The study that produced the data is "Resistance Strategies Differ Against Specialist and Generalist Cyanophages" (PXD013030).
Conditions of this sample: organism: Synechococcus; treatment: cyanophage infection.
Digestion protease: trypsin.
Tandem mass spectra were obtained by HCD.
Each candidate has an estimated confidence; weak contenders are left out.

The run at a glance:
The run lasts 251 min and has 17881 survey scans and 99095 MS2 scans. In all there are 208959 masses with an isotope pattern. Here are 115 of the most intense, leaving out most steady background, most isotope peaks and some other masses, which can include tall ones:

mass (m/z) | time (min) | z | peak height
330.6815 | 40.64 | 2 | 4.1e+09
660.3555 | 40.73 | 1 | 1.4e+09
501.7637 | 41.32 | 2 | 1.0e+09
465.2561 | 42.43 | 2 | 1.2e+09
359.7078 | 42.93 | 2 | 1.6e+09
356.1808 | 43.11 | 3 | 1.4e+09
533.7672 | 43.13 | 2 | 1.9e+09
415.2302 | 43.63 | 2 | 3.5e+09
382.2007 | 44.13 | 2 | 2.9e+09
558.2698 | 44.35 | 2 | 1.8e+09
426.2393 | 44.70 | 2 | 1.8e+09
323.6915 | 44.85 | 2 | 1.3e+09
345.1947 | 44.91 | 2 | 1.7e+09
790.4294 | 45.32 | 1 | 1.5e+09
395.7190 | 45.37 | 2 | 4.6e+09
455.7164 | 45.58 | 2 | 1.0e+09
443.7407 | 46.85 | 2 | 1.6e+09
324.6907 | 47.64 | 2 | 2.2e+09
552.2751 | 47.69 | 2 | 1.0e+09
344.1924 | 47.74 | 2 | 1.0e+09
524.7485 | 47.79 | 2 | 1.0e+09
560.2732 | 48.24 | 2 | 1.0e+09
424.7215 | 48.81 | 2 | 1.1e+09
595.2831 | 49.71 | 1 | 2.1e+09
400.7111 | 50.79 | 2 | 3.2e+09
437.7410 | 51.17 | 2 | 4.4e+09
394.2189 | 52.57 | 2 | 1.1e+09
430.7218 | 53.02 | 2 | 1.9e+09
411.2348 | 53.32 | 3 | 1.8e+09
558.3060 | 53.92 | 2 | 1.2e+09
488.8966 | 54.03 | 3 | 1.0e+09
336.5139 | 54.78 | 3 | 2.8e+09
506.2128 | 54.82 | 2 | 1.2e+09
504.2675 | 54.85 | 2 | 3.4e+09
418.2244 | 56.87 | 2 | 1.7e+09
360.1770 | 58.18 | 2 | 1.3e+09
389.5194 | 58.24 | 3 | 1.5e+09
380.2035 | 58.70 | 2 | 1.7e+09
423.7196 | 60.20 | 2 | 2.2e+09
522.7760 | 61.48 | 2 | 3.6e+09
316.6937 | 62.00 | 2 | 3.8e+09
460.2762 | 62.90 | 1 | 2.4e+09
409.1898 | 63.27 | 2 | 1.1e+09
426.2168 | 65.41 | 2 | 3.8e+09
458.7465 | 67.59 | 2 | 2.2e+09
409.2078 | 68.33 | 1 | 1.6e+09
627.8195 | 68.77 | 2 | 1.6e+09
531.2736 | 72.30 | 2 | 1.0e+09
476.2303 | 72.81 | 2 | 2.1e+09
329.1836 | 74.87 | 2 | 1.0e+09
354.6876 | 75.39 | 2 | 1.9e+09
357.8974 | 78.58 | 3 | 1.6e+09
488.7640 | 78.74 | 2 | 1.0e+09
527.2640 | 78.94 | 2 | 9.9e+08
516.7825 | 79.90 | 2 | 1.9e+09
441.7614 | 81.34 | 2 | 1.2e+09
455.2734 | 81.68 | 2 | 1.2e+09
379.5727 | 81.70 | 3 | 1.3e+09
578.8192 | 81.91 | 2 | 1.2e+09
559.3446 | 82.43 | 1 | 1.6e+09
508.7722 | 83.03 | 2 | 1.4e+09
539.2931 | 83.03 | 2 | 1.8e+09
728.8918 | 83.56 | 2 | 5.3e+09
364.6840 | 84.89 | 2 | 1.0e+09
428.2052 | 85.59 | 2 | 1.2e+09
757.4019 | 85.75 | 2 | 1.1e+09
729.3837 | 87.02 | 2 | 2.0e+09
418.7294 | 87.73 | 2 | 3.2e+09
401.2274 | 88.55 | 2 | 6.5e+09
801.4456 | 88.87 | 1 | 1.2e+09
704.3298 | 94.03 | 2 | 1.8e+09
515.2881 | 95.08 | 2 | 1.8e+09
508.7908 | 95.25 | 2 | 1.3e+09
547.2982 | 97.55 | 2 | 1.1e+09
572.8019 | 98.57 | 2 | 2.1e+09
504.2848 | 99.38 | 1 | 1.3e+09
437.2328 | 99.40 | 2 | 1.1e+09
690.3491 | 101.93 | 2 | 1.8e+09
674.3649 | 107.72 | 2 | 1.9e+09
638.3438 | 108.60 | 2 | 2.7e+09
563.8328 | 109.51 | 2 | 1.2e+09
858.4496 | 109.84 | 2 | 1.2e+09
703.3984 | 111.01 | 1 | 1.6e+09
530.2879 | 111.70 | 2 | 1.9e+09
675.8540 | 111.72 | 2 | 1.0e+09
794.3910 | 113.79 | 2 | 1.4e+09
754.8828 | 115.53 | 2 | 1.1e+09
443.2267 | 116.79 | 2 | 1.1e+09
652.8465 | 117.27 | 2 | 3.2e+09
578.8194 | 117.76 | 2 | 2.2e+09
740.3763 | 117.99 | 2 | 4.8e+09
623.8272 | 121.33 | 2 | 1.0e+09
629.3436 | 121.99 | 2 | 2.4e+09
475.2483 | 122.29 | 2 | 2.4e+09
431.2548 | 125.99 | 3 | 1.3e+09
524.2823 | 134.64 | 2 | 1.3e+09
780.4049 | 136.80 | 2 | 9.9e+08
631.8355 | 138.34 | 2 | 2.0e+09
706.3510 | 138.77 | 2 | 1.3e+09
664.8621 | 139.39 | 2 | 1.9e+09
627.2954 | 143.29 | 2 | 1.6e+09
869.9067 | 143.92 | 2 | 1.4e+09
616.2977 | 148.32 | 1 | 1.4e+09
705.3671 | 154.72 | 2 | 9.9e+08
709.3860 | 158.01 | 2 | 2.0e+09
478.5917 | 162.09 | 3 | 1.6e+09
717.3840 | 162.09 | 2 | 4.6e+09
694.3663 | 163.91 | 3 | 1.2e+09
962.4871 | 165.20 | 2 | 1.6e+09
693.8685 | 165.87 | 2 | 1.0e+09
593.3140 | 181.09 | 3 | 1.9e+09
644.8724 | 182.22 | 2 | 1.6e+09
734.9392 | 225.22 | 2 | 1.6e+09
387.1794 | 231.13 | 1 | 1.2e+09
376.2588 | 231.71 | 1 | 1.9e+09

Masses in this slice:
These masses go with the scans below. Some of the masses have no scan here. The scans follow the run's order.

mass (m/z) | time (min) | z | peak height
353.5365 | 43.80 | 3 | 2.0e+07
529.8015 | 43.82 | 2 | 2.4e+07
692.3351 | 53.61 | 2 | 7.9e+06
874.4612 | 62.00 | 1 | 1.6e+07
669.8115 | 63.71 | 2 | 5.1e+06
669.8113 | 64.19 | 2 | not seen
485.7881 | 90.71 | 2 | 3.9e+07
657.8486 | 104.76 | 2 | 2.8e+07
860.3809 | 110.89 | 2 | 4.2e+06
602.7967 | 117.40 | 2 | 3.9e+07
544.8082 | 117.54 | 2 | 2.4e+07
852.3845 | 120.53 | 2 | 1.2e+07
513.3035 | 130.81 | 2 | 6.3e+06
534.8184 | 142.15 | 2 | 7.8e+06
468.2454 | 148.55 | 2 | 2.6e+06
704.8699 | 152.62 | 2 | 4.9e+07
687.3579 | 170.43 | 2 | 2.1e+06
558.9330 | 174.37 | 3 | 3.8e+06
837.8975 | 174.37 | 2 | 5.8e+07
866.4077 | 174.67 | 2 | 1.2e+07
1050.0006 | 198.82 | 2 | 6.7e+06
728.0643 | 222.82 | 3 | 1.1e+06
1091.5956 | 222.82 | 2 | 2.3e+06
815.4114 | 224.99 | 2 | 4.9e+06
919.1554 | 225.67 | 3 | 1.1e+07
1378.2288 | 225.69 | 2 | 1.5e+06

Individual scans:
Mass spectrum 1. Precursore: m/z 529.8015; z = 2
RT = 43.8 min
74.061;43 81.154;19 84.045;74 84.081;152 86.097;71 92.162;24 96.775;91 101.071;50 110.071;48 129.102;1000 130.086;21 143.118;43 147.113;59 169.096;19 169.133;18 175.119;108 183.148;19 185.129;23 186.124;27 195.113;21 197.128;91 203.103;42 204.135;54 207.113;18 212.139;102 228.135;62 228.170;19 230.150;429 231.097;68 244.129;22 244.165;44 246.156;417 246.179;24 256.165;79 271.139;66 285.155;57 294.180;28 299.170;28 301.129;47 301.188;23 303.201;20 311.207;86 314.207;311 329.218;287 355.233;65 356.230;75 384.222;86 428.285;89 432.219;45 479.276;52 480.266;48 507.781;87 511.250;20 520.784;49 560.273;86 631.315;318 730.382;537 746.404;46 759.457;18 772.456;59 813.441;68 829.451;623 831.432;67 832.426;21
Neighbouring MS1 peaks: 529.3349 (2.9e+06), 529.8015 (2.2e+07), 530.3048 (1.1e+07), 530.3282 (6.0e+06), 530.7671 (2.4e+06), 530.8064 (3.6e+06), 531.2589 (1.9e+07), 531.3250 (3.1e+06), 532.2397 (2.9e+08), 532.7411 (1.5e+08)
Peptide: TKVVAQADAR
Confidence: 99%
Peak labels: 74.061 a1+, 84.045 Imm-Q-NH3, 84.081 Imm-K-NH3, 101.071 Imm-Q, 175.119 y1+, 212.139 b2-H2O+, 228.170 int KV, 230.150 b2+, 246.156 y2+, 271.139 int AQA, 299.170 int VAQ, 311.207 b3-H2O+, 329.218 b3+, 428.285 b4+, 432.219 y4+, 479.276 y9++, 560.273 y5+, 631.315 y6+, 730.382 y7+, 813.441 b8+, 829.451 y8+

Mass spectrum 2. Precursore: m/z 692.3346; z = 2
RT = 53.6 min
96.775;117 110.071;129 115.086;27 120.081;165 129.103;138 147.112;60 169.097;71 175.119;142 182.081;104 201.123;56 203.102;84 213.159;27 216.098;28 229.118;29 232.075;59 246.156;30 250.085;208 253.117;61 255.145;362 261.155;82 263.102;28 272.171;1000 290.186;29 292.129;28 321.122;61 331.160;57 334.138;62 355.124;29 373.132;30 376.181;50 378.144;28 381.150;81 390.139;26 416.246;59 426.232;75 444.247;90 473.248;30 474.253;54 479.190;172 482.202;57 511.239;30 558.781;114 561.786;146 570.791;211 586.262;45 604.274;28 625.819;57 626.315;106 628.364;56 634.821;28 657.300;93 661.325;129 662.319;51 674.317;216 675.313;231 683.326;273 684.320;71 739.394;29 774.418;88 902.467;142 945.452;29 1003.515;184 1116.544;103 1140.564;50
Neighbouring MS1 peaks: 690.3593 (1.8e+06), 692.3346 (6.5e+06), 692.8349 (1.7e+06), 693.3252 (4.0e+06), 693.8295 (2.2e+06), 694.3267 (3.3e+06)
Peptide: DQHTQLSTGGPSR
Confidence: 98%
Peak labels: 110.071 Imm-H, 175.119 y1+, 216.098 a2+, 381.150 b3+, 473.248 y5+, 482.202 b4+, 561.786 y11-H2O++, 570.791 y11++, 625.819 y12-H2O++, 634.821 y12++, 661.325 y7+, 683.326 prec-H2O++, 902.467 y9+, 1003.515 y10+, 1140.564 y11+

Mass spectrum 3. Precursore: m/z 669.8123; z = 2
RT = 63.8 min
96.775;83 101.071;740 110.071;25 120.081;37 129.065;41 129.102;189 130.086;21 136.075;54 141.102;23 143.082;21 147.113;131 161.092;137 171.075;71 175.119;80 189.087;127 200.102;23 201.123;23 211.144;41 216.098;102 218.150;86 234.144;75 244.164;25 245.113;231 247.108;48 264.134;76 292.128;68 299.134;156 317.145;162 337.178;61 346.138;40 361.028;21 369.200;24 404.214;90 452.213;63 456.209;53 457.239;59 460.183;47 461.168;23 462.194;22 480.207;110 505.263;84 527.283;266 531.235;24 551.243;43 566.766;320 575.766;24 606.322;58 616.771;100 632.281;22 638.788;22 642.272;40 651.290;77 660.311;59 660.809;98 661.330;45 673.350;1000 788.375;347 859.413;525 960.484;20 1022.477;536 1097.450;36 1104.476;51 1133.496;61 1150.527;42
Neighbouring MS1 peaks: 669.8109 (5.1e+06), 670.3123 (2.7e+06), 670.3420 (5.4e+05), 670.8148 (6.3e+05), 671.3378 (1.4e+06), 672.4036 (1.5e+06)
Peptide: TSQYADPATGEAK
Confidence: 99%
Peak labels: 101.071 Imm-Q, 129.102 y1-H2O+, 130.086 y1-NH3+, 136.075 Imm-Y, 147.113 y1+, 161.092 a2+, 171.075 b2-H2O+, 189.087 b2+, 201.123 y2-NH3+, 216.098 int SQ, 218.150 y2+, 264.134 int QY-CO, 292.128 int QY, 299.134 b3-H2O+, 317.145 b3+, 337.178 y7++, 404.214 y4+, 452.213 a4+, 456.209 int PATGE, 462.194 b4-H2O+, 480.207 b4+, 505.263 y5+, 551.243 b5+, 566.766 y11-H2O++, 575.766 y11++, 660.809 prec-H2O++, 673.350 y7+, 788.375 y8+, 859.413 y9+, 1022.477 y10+, 1133.496 y11-NH3+, 1150.527 y11+

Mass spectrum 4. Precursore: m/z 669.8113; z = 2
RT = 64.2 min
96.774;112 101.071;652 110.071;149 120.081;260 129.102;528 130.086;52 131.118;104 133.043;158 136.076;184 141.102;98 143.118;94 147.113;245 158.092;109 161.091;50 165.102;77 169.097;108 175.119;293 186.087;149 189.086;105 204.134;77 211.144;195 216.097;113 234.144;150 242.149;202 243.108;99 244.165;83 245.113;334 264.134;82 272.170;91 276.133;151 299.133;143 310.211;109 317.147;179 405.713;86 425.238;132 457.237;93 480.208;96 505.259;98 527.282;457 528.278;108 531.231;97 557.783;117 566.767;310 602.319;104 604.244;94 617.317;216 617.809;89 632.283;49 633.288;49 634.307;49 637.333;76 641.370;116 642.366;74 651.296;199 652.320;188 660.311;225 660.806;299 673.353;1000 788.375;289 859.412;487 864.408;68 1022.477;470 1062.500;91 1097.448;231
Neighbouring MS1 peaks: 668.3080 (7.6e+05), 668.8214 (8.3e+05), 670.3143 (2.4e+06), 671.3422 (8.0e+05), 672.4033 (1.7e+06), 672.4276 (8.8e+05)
The same precursor as scan 3 and at about the same time. Shared peaks include scan 3's b3+, b4+, y1+, y5+, y7+, y8+, y9+ and y10+.
Peptide: TSQYADPATGEAK
Confidence: 99%
Peak labels: 101.071 Imm-Q, 129.102 y1-H2O+, 130.086 y1-NH3+, 136.076 Imm-Y, 147.113 y1+, 161.091 a2+, 189.086 b2+, 299.133 b3-H2O+, 317.147 b3+, 480.208 b4+, 505.259 y5+, 566.767 y11-H2O++, 660.806 prec-H2O++, 673.353 y7+, 788.375 y8+, 859.412 y9+, 1022.477 y10+

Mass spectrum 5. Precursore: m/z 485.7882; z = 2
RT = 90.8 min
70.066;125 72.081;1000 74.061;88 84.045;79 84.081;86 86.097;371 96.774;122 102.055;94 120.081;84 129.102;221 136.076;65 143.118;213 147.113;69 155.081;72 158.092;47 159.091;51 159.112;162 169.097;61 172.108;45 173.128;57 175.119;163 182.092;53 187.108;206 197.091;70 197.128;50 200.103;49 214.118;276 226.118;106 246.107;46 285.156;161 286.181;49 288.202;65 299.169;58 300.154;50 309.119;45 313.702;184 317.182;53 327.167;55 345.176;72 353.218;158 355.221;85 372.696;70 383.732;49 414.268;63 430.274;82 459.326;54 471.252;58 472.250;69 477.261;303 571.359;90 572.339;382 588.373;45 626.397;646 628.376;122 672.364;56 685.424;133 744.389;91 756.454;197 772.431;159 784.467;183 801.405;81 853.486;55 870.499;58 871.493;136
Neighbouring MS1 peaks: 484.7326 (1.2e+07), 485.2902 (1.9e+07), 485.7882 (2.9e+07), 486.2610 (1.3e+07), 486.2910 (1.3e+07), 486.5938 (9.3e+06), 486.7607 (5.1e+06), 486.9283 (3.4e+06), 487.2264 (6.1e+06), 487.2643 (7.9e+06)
Peptide: VSGTPVAALR
Confidence: 99%
Peak labels: 70.066 Imm-P, 72.081 Imm-V, 74.061 Imm-T, 86.097 Imm-L/I, 158.092 y1-NH3+, 159.112 a2+, 169.097 b2-H2O+, 175.119 y1+, 187.108 b2+, 197.128 int PV, 226.118 b3-H2O+, 246.107 int SGT, 288.202 y2+, 313.702 y6++, 317.182 a4+, 327.167 b4-H2O+, 345.176 b4+, 355.221 y7-H2O++, 383.732 y8-H2O++, 430.274 y4+, 626.397 y6+, 784.467 y8+, 853.486 y9-H2O+, 871.493 y9+

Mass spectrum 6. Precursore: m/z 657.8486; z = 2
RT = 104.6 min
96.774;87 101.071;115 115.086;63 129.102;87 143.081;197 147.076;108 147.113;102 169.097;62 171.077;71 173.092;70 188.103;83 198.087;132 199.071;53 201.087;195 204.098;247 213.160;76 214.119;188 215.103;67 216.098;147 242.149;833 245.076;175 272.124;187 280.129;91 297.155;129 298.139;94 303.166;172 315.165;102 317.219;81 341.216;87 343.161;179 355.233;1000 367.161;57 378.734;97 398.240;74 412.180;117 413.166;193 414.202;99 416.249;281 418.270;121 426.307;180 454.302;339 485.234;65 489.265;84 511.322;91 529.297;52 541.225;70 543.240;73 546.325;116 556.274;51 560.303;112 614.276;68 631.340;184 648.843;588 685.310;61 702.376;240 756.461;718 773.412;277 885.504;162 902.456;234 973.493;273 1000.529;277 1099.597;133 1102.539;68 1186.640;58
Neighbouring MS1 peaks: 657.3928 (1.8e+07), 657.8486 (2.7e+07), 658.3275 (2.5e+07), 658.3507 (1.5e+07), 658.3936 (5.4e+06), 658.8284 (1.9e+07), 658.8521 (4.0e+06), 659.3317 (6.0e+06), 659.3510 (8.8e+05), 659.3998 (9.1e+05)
Peptide: QSVDEPIQTGLK
Confidence: 99%
Peak labels: 101.071 a1+, 129.102 y1-H2O+, 147.113 y1+, 188.103 a2+, 198.087 b2-H2O+, 199.071 b2-NH3+, 216.098 b2+, 297.155 b3-H2O+, 298.139 b3-NH3+, 315.165 b3+, 317.219 y3+, 378.734 y7++, 412.180 b4-H2O+, 413.166 b4-NH3+, 418.270 y4+, 529.297 y5-NH3+, 541.225 b5-H2O+, 546.325 y5+, 648.843 prec-H2O++, 756.461 y7+, 885.504 y8+, 1000.529 y9+, 1099.597 y10+, 1186.640 y11+
Further peaks fit a co-eluting peptide: AAAEAEAAAAAEAAK [z=2] - 143.081 b2+, 214.119 b3+, 343.161 b4+, 414.202 b5+, 489.265 y5+, 543.240 b6+, 560.303 y6+, 614.276 b7+, 631.340 y7+, 685.310 b8+, 702.376 y8+, 773.412 y9+, 902.456 y10+, 973.493 y11+, 1102.539 y12+

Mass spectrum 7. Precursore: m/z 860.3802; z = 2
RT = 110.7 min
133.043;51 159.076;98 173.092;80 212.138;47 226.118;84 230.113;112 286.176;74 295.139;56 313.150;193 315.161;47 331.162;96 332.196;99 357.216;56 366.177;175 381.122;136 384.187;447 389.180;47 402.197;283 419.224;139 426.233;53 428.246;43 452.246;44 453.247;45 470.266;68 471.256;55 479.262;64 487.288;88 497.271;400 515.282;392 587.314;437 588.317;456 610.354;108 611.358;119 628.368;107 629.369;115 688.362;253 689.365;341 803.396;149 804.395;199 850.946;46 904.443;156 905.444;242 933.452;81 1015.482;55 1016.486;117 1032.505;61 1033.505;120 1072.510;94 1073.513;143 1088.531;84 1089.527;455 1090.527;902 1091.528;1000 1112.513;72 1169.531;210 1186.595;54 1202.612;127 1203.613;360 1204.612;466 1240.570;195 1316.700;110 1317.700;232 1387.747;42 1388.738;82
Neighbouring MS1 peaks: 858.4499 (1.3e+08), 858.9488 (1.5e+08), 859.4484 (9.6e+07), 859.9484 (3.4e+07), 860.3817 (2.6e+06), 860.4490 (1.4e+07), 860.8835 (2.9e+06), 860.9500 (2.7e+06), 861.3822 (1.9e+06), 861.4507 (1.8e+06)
Peptide: YGC(cam)VAGYP(ox)NGTFAGNR
Confidence: 30%
Peak labels: 133.043 Imm-C(cam), 381.122 b3+, 1112.513 y10+, 1169.531 y11+, 1240.570 y12+

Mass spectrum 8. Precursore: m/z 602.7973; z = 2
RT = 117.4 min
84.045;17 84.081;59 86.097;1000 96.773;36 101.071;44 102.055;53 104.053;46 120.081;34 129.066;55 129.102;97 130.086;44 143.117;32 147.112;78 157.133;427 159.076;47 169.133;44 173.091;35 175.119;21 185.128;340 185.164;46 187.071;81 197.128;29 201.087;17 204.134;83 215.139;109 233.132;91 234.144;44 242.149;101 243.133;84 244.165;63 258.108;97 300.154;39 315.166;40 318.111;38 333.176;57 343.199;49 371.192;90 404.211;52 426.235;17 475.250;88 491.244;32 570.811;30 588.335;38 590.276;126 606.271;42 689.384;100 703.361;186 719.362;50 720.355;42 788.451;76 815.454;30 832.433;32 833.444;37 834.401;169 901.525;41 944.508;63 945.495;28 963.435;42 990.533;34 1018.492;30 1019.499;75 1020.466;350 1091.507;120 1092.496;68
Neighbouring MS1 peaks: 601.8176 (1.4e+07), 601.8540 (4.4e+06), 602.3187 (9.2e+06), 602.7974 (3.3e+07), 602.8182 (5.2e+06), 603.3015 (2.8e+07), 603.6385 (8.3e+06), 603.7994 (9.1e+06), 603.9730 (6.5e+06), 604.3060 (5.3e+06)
Peptide: LAGEMLDAAEGK
Confidence: 99%
Peak labels: 84.045 Imm-E-H2O, 84.081 Imm-K-NH3, 86.097 Imm-L/I, 101.071 int AG-CO, 102.055 Imm-E, 104.053 Imm-M, 129.066 int AG, 129.102 y1-H2O+, 130.086 y1-NH3+, 147.112 y1+, 157.133 a2+, 159.076 int GE-CO, 173.091 int AE-CO, 185.128 b2+, 187.071 int GE, 201.087 int AE, 204.134 y2+, 242.149 b3+, 258.108 int AGE, 300.154 int LDA, 315.166 y3-H2O+, 318.111 int GEM, 333.176 y3+, 343.199 a4+, 371.192 b4+, 404.211 y4+, 475.250 y5+, 590.276 y6+, 703.361 y7+, 834.401 y8+, 963.435 y9+, 1020.466 y10+, 1091.507 y11+

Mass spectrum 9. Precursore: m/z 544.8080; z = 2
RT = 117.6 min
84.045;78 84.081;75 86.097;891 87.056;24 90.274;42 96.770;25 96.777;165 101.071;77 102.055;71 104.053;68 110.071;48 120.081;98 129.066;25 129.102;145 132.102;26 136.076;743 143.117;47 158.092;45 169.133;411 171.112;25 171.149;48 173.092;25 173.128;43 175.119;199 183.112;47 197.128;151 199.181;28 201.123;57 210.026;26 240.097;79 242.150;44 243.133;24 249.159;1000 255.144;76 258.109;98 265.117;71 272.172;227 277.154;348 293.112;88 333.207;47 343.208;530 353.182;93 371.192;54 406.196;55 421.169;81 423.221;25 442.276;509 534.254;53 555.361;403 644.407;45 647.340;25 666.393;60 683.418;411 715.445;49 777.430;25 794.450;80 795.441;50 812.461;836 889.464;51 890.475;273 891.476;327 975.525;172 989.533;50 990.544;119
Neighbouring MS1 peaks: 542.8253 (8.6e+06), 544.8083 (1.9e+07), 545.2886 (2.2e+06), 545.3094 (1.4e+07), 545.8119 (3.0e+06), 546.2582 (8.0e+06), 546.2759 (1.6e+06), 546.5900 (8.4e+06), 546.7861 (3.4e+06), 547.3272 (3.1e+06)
Peptide: LYEQLVAPR
Confidence: 99%
Peak labels: 84.045 Imm-E-H2O, 86.097 Imm-L/I, 101.071 Imm-Q, 102.055 Imm-E, 136.076 Imm-Y, 143.117 int VA-CO, 158.092 y1-NH3+, 171.112 int VA, 175.119 y1+, 240.097 int EQ-H2O, 242.150 int QL, 249.159 a2+, 255.144 y2-NH3+, 258.109 int EQ, 265.117 int YE-CO, 272.172 y2+, 277.154 b2+, 293.112 int YE, 343.208 y3+, 353.182 int EQL-H2O, 371.192 int EQL, 406.196 b3+, 421.169 int YEQ, 442.276 y4+, 534.254 b4+, 555.361 y5+, 647.340 b5+, 666.393 y6-NH3+, 683.418 y6+, 794.450 y7-H2O+, 795.441 y7-NH3+, 812.461 y7+, 975.525 y8+

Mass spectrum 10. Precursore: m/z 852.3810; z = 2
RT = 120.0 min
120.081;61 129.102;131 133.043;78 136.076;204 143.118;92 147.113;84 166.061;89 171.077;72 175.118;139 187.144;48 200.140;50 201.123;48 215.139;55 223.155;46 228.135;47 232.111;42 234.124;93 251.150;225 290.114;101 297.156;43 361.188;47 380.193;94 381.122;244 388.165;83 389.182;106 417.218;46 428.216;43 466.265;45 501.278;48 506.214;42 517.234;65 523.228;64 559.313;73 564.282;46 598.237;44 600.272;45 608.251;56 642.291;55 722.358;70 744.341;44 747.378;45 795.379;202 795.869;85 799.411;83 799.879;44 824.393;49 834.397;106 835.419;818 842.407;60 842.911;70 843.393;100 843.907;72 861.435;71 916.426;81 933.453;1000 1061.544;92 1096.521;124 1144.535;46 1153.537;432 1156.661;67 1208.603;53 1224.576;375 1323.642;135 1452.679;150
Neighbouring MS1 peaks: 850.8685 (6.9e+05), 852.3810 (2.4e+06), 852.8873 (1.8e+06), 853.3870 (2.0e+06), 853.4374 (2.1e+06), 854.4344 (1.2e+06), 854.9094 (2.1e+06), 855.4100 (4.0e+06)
Peptide: YGC(cam)VAGYPNGTFAGNR
Confidence: 99%
Peak labels: 120.081 Imm-F, 133.043 Imm-C(cam), 136.076 Imm-Y, 175.118 y1+, 228.135 int VAG, 381.122 b3+, 388.165 int GC(cam)VA, 389.182 int AGYP, 417.218 y4+, 564.282 y5+, 608.251 b6+, 722.358 y7+, 916.426 y9-NH3+, 933.453 y9+, 1096.521 y10+, 1153.537 y11+, 1224.576 y12+, 1323.642 y13+

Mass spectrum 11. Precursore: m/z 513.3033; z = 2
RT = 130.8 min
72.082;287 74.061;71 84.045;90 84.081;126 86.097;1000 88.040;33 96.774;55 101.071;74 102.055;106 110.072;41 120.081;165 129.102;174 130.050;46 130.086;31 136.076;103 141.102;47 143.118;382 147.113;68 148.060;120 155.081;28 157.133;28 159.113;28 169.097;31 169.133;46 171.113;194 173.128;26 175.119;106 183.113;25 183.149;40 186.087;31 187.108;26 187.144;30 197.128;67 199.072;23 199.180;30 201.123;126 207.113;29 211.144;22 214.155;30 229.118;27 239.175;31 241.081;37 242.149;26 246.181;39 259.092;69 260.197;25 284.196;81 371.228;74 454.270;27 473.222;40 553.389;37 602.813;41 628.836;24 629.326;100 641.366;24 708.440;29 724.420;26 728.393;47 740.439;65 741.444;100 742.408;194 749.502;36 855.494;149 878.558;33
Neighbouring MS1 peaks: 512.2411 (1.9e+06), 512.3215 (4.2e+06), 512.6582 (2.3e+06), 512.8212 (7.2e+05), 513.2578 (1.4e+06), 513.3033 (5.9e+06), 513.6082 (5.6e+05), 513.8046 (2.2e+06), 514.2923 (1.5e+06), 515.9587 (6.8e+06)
Peptide: GLLLRPVEE
Confidence: 99%
Peak labels: 72.082 Imm-V, 84.045 Imm-E-H2O, 86.097 Imm-L/I, 102.055 Imm-E, 130.050 y1-H2O+, 143.118 a2+, 148.060 y1+, 169.133 int PV-CO, 171.113 b2+, 197.128 int PV, 201.123 int VE-CO, 229.118 int VE, 259.092 y2-H2O+, 284.196 b3+, 473.222 y4+, 629.326 y5+, 742.408 y6+, 749.502 b7+, 855.494 y7+

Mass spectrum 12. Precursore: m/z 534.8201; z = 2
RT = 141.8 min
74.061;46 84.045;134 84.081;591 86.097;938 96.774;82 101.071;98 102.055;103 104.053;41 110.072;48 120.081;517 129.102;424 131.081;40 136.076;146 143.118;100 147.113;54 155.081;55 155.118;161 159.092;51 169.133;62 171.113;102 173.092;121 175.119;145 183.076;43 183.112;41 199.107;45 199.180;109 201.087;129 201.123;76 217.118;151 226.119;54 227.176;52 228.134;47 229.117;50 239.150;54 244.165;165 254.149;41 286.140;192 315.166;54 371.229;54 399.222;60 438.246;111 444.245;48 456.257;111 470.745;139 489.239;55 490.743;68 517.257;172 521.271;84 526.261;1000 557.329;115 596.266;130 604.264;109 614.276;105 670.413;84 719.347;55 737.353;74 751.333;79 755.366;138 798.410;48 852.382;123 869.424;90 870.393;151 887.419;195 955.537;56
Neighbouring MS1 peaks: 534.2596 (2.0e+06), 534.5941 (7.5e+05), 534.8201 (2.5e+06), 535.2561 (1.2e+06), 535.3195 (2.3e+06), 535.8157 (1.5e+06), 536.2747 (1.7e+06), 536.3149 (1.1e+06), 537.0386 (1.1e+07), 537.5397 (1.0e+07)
Peptide: LGDLILAEPK
Confidence: 70%
Alternatives: LGDIIIAEPK (25%)
Leucine and isoleucine cannot be told apart here.
Peak labels (first sequence): 84.045 Imm-E-H2O, 84.081 Imm-K-NH3, 86.097 Imm-L/I, 102.055 Imm-E, 129.102 y1-H2O+, 143.118 a2+, 147.113 y1+, 171.113 b2+, 244.165 y2+, 286.140 b3+, 371.229 a4+, 399.222 b4+, 444.245 y4+, 557.329 y5+, 670.413 y6+, 955.537 y9+

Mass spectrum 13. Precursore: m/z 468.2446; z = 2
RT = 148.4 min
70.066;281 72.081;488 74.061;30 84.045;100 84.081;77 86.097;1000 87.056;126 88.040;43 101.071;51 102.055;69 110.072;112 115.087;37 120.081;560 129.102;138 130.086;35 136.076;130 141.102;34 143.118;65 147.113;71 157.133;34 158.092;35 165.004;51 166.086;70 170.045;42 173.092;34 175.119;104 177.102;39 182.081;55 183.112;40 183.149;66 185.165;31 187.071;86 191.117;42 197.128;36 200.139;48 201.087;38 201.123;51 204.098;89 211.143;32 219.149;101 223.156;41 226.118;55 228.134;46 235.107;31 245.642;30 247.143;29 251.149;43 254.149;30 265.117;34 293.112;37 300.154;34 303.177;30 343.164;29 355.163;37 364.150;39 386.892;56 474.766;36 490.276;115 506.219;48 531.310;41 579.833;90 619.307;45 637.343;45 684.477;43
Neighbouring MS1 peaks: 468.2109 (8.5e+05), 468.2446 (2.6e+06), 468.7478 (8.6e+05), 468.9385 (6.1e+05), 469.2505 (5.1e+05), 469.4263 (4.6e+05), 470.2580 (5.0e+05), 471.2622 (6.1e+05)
Peptide: YEAAALLNA
Confidence: 60%
Peak labels: 84.045 Imm-E-H2O, 86.097 Imm-L/I, 87.056 Imm-N, 102.055 Imm-E, 136.076 Imm-Y, 187.071 y2-NH3+, 204.098 y2+, 265.117 a2+, 293.112 b2+, 300.154 y3-NH3+, 364.150 b3+, 506.219 b5+, 619.307 b6+

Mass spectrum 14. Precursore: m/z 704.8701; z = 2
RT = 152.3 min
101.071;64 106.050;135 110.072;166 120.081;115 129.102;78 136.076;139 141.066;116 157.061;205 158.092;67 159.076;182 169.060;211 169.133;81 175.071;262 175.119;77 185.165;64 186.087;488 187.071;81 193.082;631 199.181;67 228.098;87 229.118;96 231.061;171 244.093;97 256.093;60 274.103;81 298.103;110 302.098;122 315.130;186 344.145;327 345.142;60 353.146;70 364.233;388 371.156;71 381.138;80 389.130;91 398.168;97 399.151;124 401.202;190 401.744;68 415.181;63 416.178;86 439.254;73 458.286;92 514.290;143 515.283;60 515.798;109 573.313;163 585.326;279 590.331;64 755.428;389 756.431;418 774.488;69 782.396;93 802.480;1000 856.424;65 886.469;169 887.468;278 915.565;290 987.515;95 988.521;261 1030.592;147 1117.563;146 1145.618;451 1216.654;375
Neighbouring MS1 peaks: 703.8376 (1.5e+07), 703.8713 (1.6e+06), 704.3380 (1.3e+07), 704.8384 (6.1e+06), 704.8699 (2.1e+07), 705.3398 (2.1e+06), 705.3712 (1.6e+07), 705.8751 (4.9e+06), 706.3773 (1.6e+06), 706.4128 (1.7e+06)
Peptide: LLHPELVIDDASS
Confidence: 99%
Peak labels: 106.050 y1+, 110.072 Imm-H, 175.071 y2-H2O+, 193.082 y2+, 199.181 a2+, 256.093 int DAS-H2O, 274.103 int DAS, 302.098 int DDA, 344.145 int IDD, 364.233 b3+, 389.130 int DDAS, 401.744 b7++, 415.181 int IDDA, 439.254 int PELV, 458.286 b8++, 515.798 b9++, 573.313 b10++, 590.331 b5+, 774.488 a7+, 802.480 b7+, 915.565 b8+, 1030.592 b9+, 1145.618 b10+, 1216.654 b11+

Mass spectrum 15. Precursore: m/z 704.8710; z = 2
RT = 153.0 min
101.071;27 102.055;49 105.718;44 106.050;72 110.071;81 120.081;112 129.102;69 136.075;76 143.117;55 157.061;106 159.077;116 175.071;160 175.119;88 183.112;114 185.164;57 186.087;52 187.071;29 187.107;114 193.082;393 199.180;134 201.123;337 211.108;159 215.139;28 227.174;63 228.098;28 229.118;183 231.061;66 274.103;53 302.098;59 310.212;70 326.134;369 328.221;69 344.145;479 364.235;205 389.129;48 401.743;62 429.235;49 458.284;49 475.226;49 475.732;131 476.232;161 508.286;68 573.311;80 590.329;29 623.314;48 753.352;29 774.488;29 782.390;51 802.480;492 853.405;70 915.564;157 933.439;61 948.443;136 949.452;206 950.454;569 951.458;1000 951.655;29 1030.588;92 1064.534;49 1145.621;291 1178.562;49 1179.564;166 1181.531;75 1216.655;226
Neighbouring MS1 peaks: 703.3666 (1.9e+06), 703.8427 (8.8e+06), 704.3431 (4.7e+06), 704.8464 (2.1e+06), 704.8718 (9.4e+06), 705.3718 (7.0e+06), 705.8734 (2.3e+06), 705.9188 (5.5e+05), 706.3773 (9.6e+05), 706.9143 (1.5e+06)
The same precursor as scan 14. Shared peaks include scan 14's b8+, b8++, b9+, b10+, b10++, b11+, y1+ and y2+.
Peptide: LLHPELVIDDASS
Confidence: 99%
Peak labels: 102.055 Imm-E, 106.050 y1+, 110.071 Imm-H, 175.071 y2-H2O+, 193.082 y2+, 199.180 a2+, 227.174 b2+, 274.103 int DAS, 302.098 int DDA, 344.145 int IDD, 364.235 b3+, 389.129 int DDAS, 401.743 b7++, 458.284 b8++, 573.311 b10++, 590.329 b5+, 774.488 a7+, 802.480 b7+, 915.564 b8+, 948.443 y9+, 1030.588 b9+, 1145.621 b10+, 1216.655 b11+

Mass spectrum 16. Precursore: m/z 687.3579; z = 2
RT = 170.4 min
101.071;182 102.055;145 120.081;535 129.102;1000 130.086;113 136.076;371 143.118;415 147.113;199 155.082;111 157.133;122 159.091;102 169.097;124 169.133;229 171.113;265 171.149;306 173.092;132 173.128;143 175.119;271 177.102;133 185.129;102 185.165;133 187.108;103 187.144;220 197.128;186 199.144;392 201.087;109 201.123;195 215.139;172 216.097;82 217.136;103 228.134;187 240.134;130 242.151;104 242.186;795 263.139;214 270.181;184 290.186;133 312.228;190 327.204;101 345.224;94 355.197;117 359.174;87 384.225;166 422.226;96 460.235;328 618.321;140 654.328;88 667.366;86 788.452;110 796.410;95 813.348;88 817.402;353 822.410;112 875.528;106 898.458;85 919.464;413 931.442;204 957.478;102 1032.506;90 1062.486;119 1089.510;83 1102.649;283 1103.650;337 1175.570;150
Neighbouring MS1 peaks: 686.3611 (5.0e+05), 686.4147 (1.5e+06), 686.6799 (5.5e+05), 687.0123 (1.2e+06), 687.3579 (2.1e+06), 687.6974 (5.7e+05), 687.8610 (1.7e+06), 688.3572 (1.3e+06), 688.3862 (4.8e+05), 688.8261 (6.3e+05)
Peptide: VVLMNPWQQMK
Confidence: 99%
Peak labels: 101.071 Imm-Q, 129.102 y1-H2O+, 130.086 y1-NH3+, 147.113 y1+, 159.091 Imm-W, 171.149 a2+, 199.144 b2+, 312.228 b3+, 817.402 y6+, 931.442 y7+, 1062.486 y8+, 1175.570 y9+

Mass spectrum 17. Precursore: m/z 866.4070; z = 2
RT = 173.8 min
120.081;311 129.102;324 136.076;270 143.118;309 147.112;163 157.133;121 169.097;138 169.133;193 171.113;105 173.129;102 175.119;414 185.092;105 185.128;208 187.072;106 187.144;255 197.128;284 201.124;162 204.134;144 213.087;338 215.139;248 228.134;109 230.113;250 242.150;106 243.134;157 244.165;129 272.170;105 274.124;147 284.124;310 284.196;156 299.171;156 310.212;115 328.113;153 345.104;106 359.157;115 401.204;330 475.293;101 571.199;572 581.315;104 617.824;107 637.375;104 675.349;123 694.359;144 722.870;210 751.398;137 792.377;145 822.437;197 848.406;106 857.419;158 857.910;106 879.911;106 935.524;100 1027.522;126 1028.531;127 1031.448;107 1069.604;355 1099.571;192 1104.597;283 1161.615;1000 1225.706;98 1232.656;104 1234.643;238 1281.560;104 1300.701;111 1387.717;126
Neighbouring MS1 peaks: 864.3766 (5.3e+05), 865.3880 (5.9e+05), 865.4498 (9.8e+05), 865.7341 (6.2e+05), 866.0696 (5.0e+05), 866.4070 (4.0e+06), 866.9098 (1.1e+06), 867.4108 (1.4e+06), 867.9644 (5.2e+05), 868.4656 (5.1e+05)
Peptide: GDDPDAPELAFE(cam)ASLK
Confidence: 15%
Alternatives: GDDPDAPELAFEASLK(cam) (10%)
The peaks do not settle the modification site.
Peak labels (first sequence): 120.081 Imm-F, 129.102 y1-H2O+, 147.112 y1+, 284.124 int PDA, 328.113 int DDP, 571.199 b6+, 581.315 y10++, 722.870 y13++, 751.398 y6+, 822.437 y7+, 935.524 y8+, 1161.615 y10+, 1232.656 y11+

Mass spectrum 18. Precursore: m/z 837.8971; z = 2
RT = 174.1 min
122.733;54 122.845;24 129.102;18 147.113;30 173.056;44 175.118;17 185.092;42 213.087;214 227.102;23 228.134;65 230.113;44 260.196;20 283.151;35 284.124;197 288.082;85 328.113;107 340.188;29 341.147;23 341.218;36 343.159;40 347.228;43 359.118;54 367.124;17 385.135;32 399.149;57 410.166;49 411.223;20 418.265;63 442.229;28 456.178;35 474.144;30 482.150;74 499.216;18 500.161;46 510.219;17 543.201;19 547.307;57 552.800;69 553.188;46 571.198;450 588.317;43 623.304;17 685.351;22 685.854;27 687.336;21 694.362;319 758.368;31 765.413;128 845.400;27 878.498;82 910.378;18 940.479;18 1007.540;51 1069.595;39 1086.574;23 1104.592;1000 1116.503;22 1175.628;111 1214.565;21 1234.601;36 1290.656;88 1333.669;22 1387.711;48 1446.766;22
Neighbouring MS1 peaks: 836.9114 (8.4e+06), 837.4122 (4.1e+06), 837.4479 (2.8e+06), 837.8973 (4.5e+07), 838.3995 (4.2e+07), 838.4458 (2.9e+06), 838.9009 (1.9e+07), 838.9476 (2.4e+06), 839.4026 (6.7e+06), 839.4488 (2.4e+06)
Peptide: GDDPDAPELAFEASLK
Confidence: 99%
Peak labels: 129.102 y1-H2O+, 147.113 y1+, 173.056 b2+, 185.092 int DP-CO, 213.087 int DP, 227.102 int PE, 260.196 y2+, 284.124 int PDA, 288.082 b3+, 328.113 int DDP, 340.188 int PEL, 347.228 y3+, 367.124 b4-H2O+, 385.135 b4+, 399.149 int DPDA, 411.223 int APEL, 418.265 y4+, 482.150 b5-H2O+, 500.161 b5+, 510.219 int PDAPE, 543.201 a6+, 547.307 y5+, 552.800 y10++, 553.188 b6-H2O+, 571.198 b6+, 588.317 y11++, 623.304 int PDAPEL, 685.351 y13-H2O++, 685.854 y13-H2O++ iso1, 687.336 int PELAFE, 694.362 y13++, 765.413 y7+, 878.498 y8+, 910.378 b9+, 1007.540 y9+, 1086.574 y10-H2O+, 1104.592 y10+, 1175.628 y11+, 1290.656 y12+, 1387.711 y13+

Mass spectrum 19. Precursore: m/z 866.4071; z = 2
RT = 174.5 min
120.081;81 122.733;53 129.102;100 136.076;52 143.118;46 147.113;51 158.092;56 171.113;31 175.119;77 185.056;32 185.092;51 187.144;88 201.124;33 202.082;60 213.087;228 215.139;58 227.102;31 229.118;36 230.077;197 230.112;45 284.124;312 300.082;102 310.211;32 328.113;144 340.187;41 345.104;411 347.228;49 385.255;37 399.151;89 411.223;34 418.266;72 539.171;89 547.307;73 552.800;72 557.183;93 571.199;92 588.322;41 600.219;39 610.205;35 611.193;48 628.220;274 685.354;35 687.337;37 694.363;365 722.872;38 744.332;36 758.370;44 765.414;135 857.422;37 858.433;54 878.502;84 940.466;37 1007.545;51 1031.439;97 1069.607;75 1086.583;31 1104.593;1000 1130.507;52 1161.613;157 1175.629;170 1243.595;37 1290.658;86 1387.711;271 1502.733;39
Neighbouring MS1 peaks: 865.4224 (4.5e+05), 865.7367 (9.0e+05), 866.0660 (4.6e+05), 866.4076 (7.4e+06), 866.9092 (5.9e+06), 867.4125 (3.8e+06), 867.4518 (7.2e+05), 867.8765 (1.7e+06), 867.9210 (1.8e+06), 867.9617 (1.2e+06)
Compared with scan 18, this peptide measures about 57.02 Da heavier. Shared peaks include scan 18's y8+, y9+, y10+, y10++, y11+, y11++, y12+ and y13+. Shifted by that mass: that scan's b2+ to 230.077, b3+ to 345.104, b5+ to 557.183, b6+ to 628.220.
Peptide: (cam)-GDDPDAPELAFEASLK
Confidence: 50%
Alternatives: GD(cam)DPDAPELAFEASLK (20%)
The peaks do not settle the modification site.
Peak labels (first sequence): 120.081 Imm-F, 129.102 y1-H2O+, 147.113 y1+, 185.092 int DP-CO, 201.124 int SL, 202.082 a2+, 213.087 int DP, 227.102 int PE, 230.077 b2+, 284.124 int PDA, 328.113 int DDP, 340.187 int PEL, 345.104 b3+, 347.228 y3+, 399.151 int DPDA, 411.223 int APEL, 418.266 y4+, 539.171 b5-H2O+, 547.307 y5+, 552.800 y10++, 557.183 b5+, 588.322 y11++, 610.205 b6-H2O+, 628.220 b6+, 685.354 y13-H2O++, 687.337 int PELAFE, 765.414 y7+, 878.502 y8+, 1007.545 y9+, 1086.583 y10-H2O+, 1104.593 y10+, 1175.629 y11+, 1290.658 y12+, 1387.711 y13+, 1502.733 y14+

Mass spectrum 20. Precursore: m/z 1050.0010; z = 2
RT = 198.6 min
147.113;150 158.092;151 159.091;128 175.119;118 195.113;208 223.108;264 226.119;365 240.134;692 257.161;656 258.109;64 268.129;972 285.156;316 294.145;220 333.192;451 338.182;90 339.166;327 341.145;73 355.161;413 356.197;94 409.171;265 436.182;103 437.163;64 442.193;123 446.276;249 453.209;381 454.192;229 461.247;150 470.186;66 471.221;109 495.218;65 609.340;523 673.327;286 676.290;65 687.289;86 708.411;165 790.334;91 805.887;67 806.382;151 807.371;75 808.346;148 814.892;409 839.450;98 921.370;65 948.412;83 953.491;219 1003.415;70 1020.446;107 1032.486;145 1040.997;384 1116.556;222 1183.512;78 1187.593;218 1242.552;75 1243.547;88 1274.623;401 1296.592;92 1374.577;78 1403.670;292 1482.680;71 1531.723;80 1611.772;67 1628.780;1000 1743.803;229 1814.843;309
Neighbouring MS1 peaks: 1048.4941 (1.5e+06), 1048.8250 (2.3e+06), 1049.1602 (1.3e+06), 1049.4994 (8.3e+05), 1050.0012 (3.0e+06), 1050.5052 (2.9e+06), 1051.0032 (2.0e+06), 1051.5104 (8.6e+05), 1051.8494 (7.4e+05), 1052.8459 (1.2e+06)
Peptide: no confident match

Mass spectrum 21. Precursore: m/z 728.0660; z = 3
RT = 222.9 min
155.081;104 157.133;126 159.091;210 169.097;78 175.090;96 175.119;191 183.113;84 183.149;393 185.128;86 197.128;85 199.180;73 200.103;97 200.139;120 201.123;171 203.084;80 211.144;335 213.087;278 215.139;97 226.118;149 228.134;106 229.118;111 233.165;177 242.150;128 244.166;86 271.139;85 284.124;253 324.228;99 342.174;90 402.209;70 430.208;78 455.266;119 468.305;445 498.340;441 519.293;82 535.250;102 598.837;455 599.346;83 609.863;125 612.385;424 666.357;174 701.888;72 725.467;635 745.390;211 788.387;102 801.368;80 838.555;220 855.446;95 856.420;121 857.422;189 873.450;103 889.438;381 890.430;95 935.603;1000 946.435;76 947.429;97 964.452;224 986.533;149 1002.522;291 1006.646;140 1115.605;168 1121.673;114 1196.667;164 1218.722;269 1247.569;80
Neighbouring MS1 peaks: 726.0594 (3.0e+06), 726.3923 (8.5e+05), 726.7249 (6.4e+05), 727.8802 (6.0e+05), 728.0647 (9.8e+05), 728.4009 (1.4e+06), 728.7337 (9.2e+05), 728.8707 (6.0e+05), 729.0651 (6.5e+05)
Peptide: ATAWSLGNYPDAPILNPLIR
Confidence: 90%
Peak labels: 155.081 b2-H2O+, 159.091 Imm-W, 169.097 int AP, 175.119 y1+, 183.113 int SL-H2O, 183.149 int PI-CO, 200.139 int LN-CO, 201.123 int SL, 211.144 int PI, 213.087 int PD, 226.118 b3-H2O+, 228.134 int LN, 284.124 int PDA, 324.228 int PIL, 430.208 b4+, 468.305 y8++, 498.340 y4+, 609.863 y11++, 612.385 y5+, 725.467 y6+, 838.555 y7+, 935.603 y8+, 946.435 b9-H2O+, 947.429 b9-NH3+, 964.452 b9+, 1006.646 y9+, 1121.673 y10+, 1218.722 y11+, 1247.569 b12+

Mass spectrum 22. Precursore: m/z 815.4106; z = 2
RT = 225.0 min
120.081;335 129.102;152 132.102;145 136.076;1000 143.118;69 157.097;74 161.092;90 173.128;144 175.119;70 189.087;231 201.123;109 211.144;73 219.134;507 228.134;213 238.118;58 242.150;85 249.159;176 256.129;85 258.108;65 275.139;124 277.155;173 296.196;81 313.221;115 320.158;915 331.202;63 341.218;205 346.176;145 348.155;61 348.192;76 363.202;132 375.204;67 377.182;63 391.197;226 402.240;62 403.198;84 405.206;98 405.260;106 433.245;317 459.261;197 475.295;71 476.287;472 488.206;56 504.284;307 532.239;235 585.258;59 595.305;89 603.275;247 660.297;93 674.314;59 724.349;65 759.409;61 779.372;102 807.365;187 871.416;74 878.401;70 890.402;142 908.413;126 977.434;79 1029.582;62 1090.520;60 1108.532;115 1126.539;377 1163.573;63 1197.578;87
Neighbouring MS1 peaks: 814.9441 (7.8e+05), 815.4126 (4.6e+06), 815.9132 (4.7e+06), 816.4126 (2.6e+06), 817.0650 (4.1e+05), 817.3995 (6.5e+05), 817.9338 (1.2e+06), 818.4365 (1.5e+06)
Peptide: GVYLAPSAFEAGFTSL
Confidence: 99%
Peak labels: 120.081 Imm-F, 129.102 a2+, 132.102 y1+, 136.076 Imm-Y, 157.097 b2+, 161.092 int TS-CO, 189.087 int TS, 201.123 y2-H2O+, 219.134 y2+, 238.118 int APS-H2O, 249.159 int YL-CO, 256.129 int APS, 258.108 int EAG, 277.155 int YL, 320.158 b3+, 348.155 int AFE, 348.192 int YLA, 377.182 int AGFT, 403.198 int PSAF, 433.245 b4+, 476.287 a5+, 504.284 b5+, 532.239 int PSAFE, 595.305 y6+, 603.275 int PSAFEA, 724.349 y7+, 759.409 b8+, 871.416 y8+, 1108.532 y11-H2O+, 1126.539 y11+, 1163.573 b12+, 1197.578 y12+

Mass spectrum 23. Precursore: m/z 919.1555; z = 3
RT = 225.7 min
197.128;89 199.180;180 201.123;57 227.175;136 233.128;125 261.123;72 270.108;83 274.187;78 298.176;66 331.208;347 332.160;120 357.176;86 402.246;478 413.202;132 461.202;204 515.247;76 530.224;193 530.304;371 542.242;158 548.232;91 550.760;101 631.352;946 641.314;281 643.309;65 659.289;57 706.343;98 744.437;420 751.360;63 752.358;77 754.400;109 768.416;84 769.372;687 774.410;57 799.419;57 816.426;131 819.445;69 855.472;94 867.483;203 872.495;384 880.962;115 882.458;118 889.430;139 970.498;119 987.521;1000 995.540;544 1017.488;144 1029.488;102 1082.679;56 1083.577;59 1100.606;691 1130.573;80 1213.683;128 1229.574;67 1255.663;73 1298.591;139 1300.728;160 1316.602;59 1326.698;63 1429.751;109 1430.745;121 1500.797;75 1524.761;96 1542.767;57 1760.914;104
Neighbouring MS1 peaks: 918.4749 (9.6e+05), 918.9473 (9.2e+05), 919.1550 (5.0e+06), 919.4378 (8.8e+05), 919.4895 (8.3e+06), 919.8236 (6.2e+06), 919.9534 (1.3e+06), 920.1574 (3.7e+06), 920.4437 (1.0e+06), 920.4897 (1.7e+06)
Peptide: LLPVTDEVQPYAESLLDQLTQAGVR
Confidence: 99%
Peak labels: 197.128 int PV, 199.180 a2+, 201.123 int VT, 227.175 b2+, 233.128 int PY-CO, 261.123 int PY, 274.187 y2+, 298.176 int PVT, 331.208 y3+, 332.160 int PYA, 357.176 int EVQ, 402.246 y4+, 413.202 int PVTD, 461.202 int PYAE, 530.304 y5+, 542.242 int PVTDE, 548.232 int PYAES, 631.352 y6+, 641.314 int PVTDEV, 744.437 y7+, 768.416 b7+, 855.472 y8-NH3+, 867.483 b8+, 872.495 y8+, 880.962 y16++, 970.498 y9-NH3+, 987.521 y9+, 995.540 b9+, 1083.577 y10-NH3+, 1100.606 y10+, 1213.683 y11+, 1255.663 b11+, 1300.728 y12+, 1326.698 b12+, 1429.751 y13+, 1430.745 y13+ iso1, 1500.797 y14+, 1524.761 b14-H2O+, 1542.767 b14+, 1760.914 y16+

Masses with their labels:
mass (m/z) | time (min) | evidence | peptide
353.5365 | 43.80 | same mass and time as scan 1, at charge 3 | TKVVAQADAR
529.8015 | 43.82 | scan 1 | TKVVAQADAR
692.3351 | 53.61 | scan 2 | DQHTQLSTGGPSR
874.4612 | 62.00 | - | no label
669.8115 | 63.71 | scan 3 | TSQYADPATGEAK
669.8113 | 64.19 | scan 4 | TSQYADPATGEAK
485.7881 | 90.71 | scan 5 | VSGTPVAALR
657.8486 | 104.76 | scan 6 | QSVDEPIQTGLK
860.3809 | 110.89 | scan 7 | YGC(cam)VAGYP(ox)NGTFAGNR (only a guess)
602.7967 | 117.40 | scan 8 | LAGEMLDAAEGK
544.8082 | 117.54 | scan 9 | LYEQLVAPR
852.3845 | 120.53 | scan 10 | YGC(cam)VAGYPNGTFAGNR
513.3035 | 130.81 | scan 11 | GLLLRPVEE
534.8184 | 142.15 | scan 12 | LGDLILAEPK (I or L uncertain)
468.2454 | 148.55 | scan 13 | YEAAALLNA (uncertain)
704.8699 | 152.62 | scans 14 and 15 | LLHPELVIDDASS
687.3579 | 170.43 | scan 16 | VVLMNPWQQMK
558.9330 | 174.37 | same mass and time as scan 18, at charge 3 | GDDPDAPELAFEASLK
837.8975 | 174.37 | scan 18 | GDDPDAPELAFEASLK
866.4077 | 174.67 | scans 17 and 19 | (cam)-GDDPDAPELAFEASLK (uncertain)
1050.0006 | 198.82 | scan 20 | no label
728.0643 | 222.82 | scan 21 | ATAWSLGNYPDAPILNPLIR
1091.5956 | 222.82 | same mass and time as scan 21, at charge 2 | ATAWSLGNYPDAPILNPLIR
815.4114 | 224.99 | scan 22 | GVYLAPSAFEAGFTSL
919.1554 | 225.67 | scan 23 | LLPVTDEVQPYAESLLDQLTQAGVR
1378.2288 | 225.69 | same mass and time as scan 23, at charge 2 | LLPVTDEVQPYAESLLDQLTQAGVR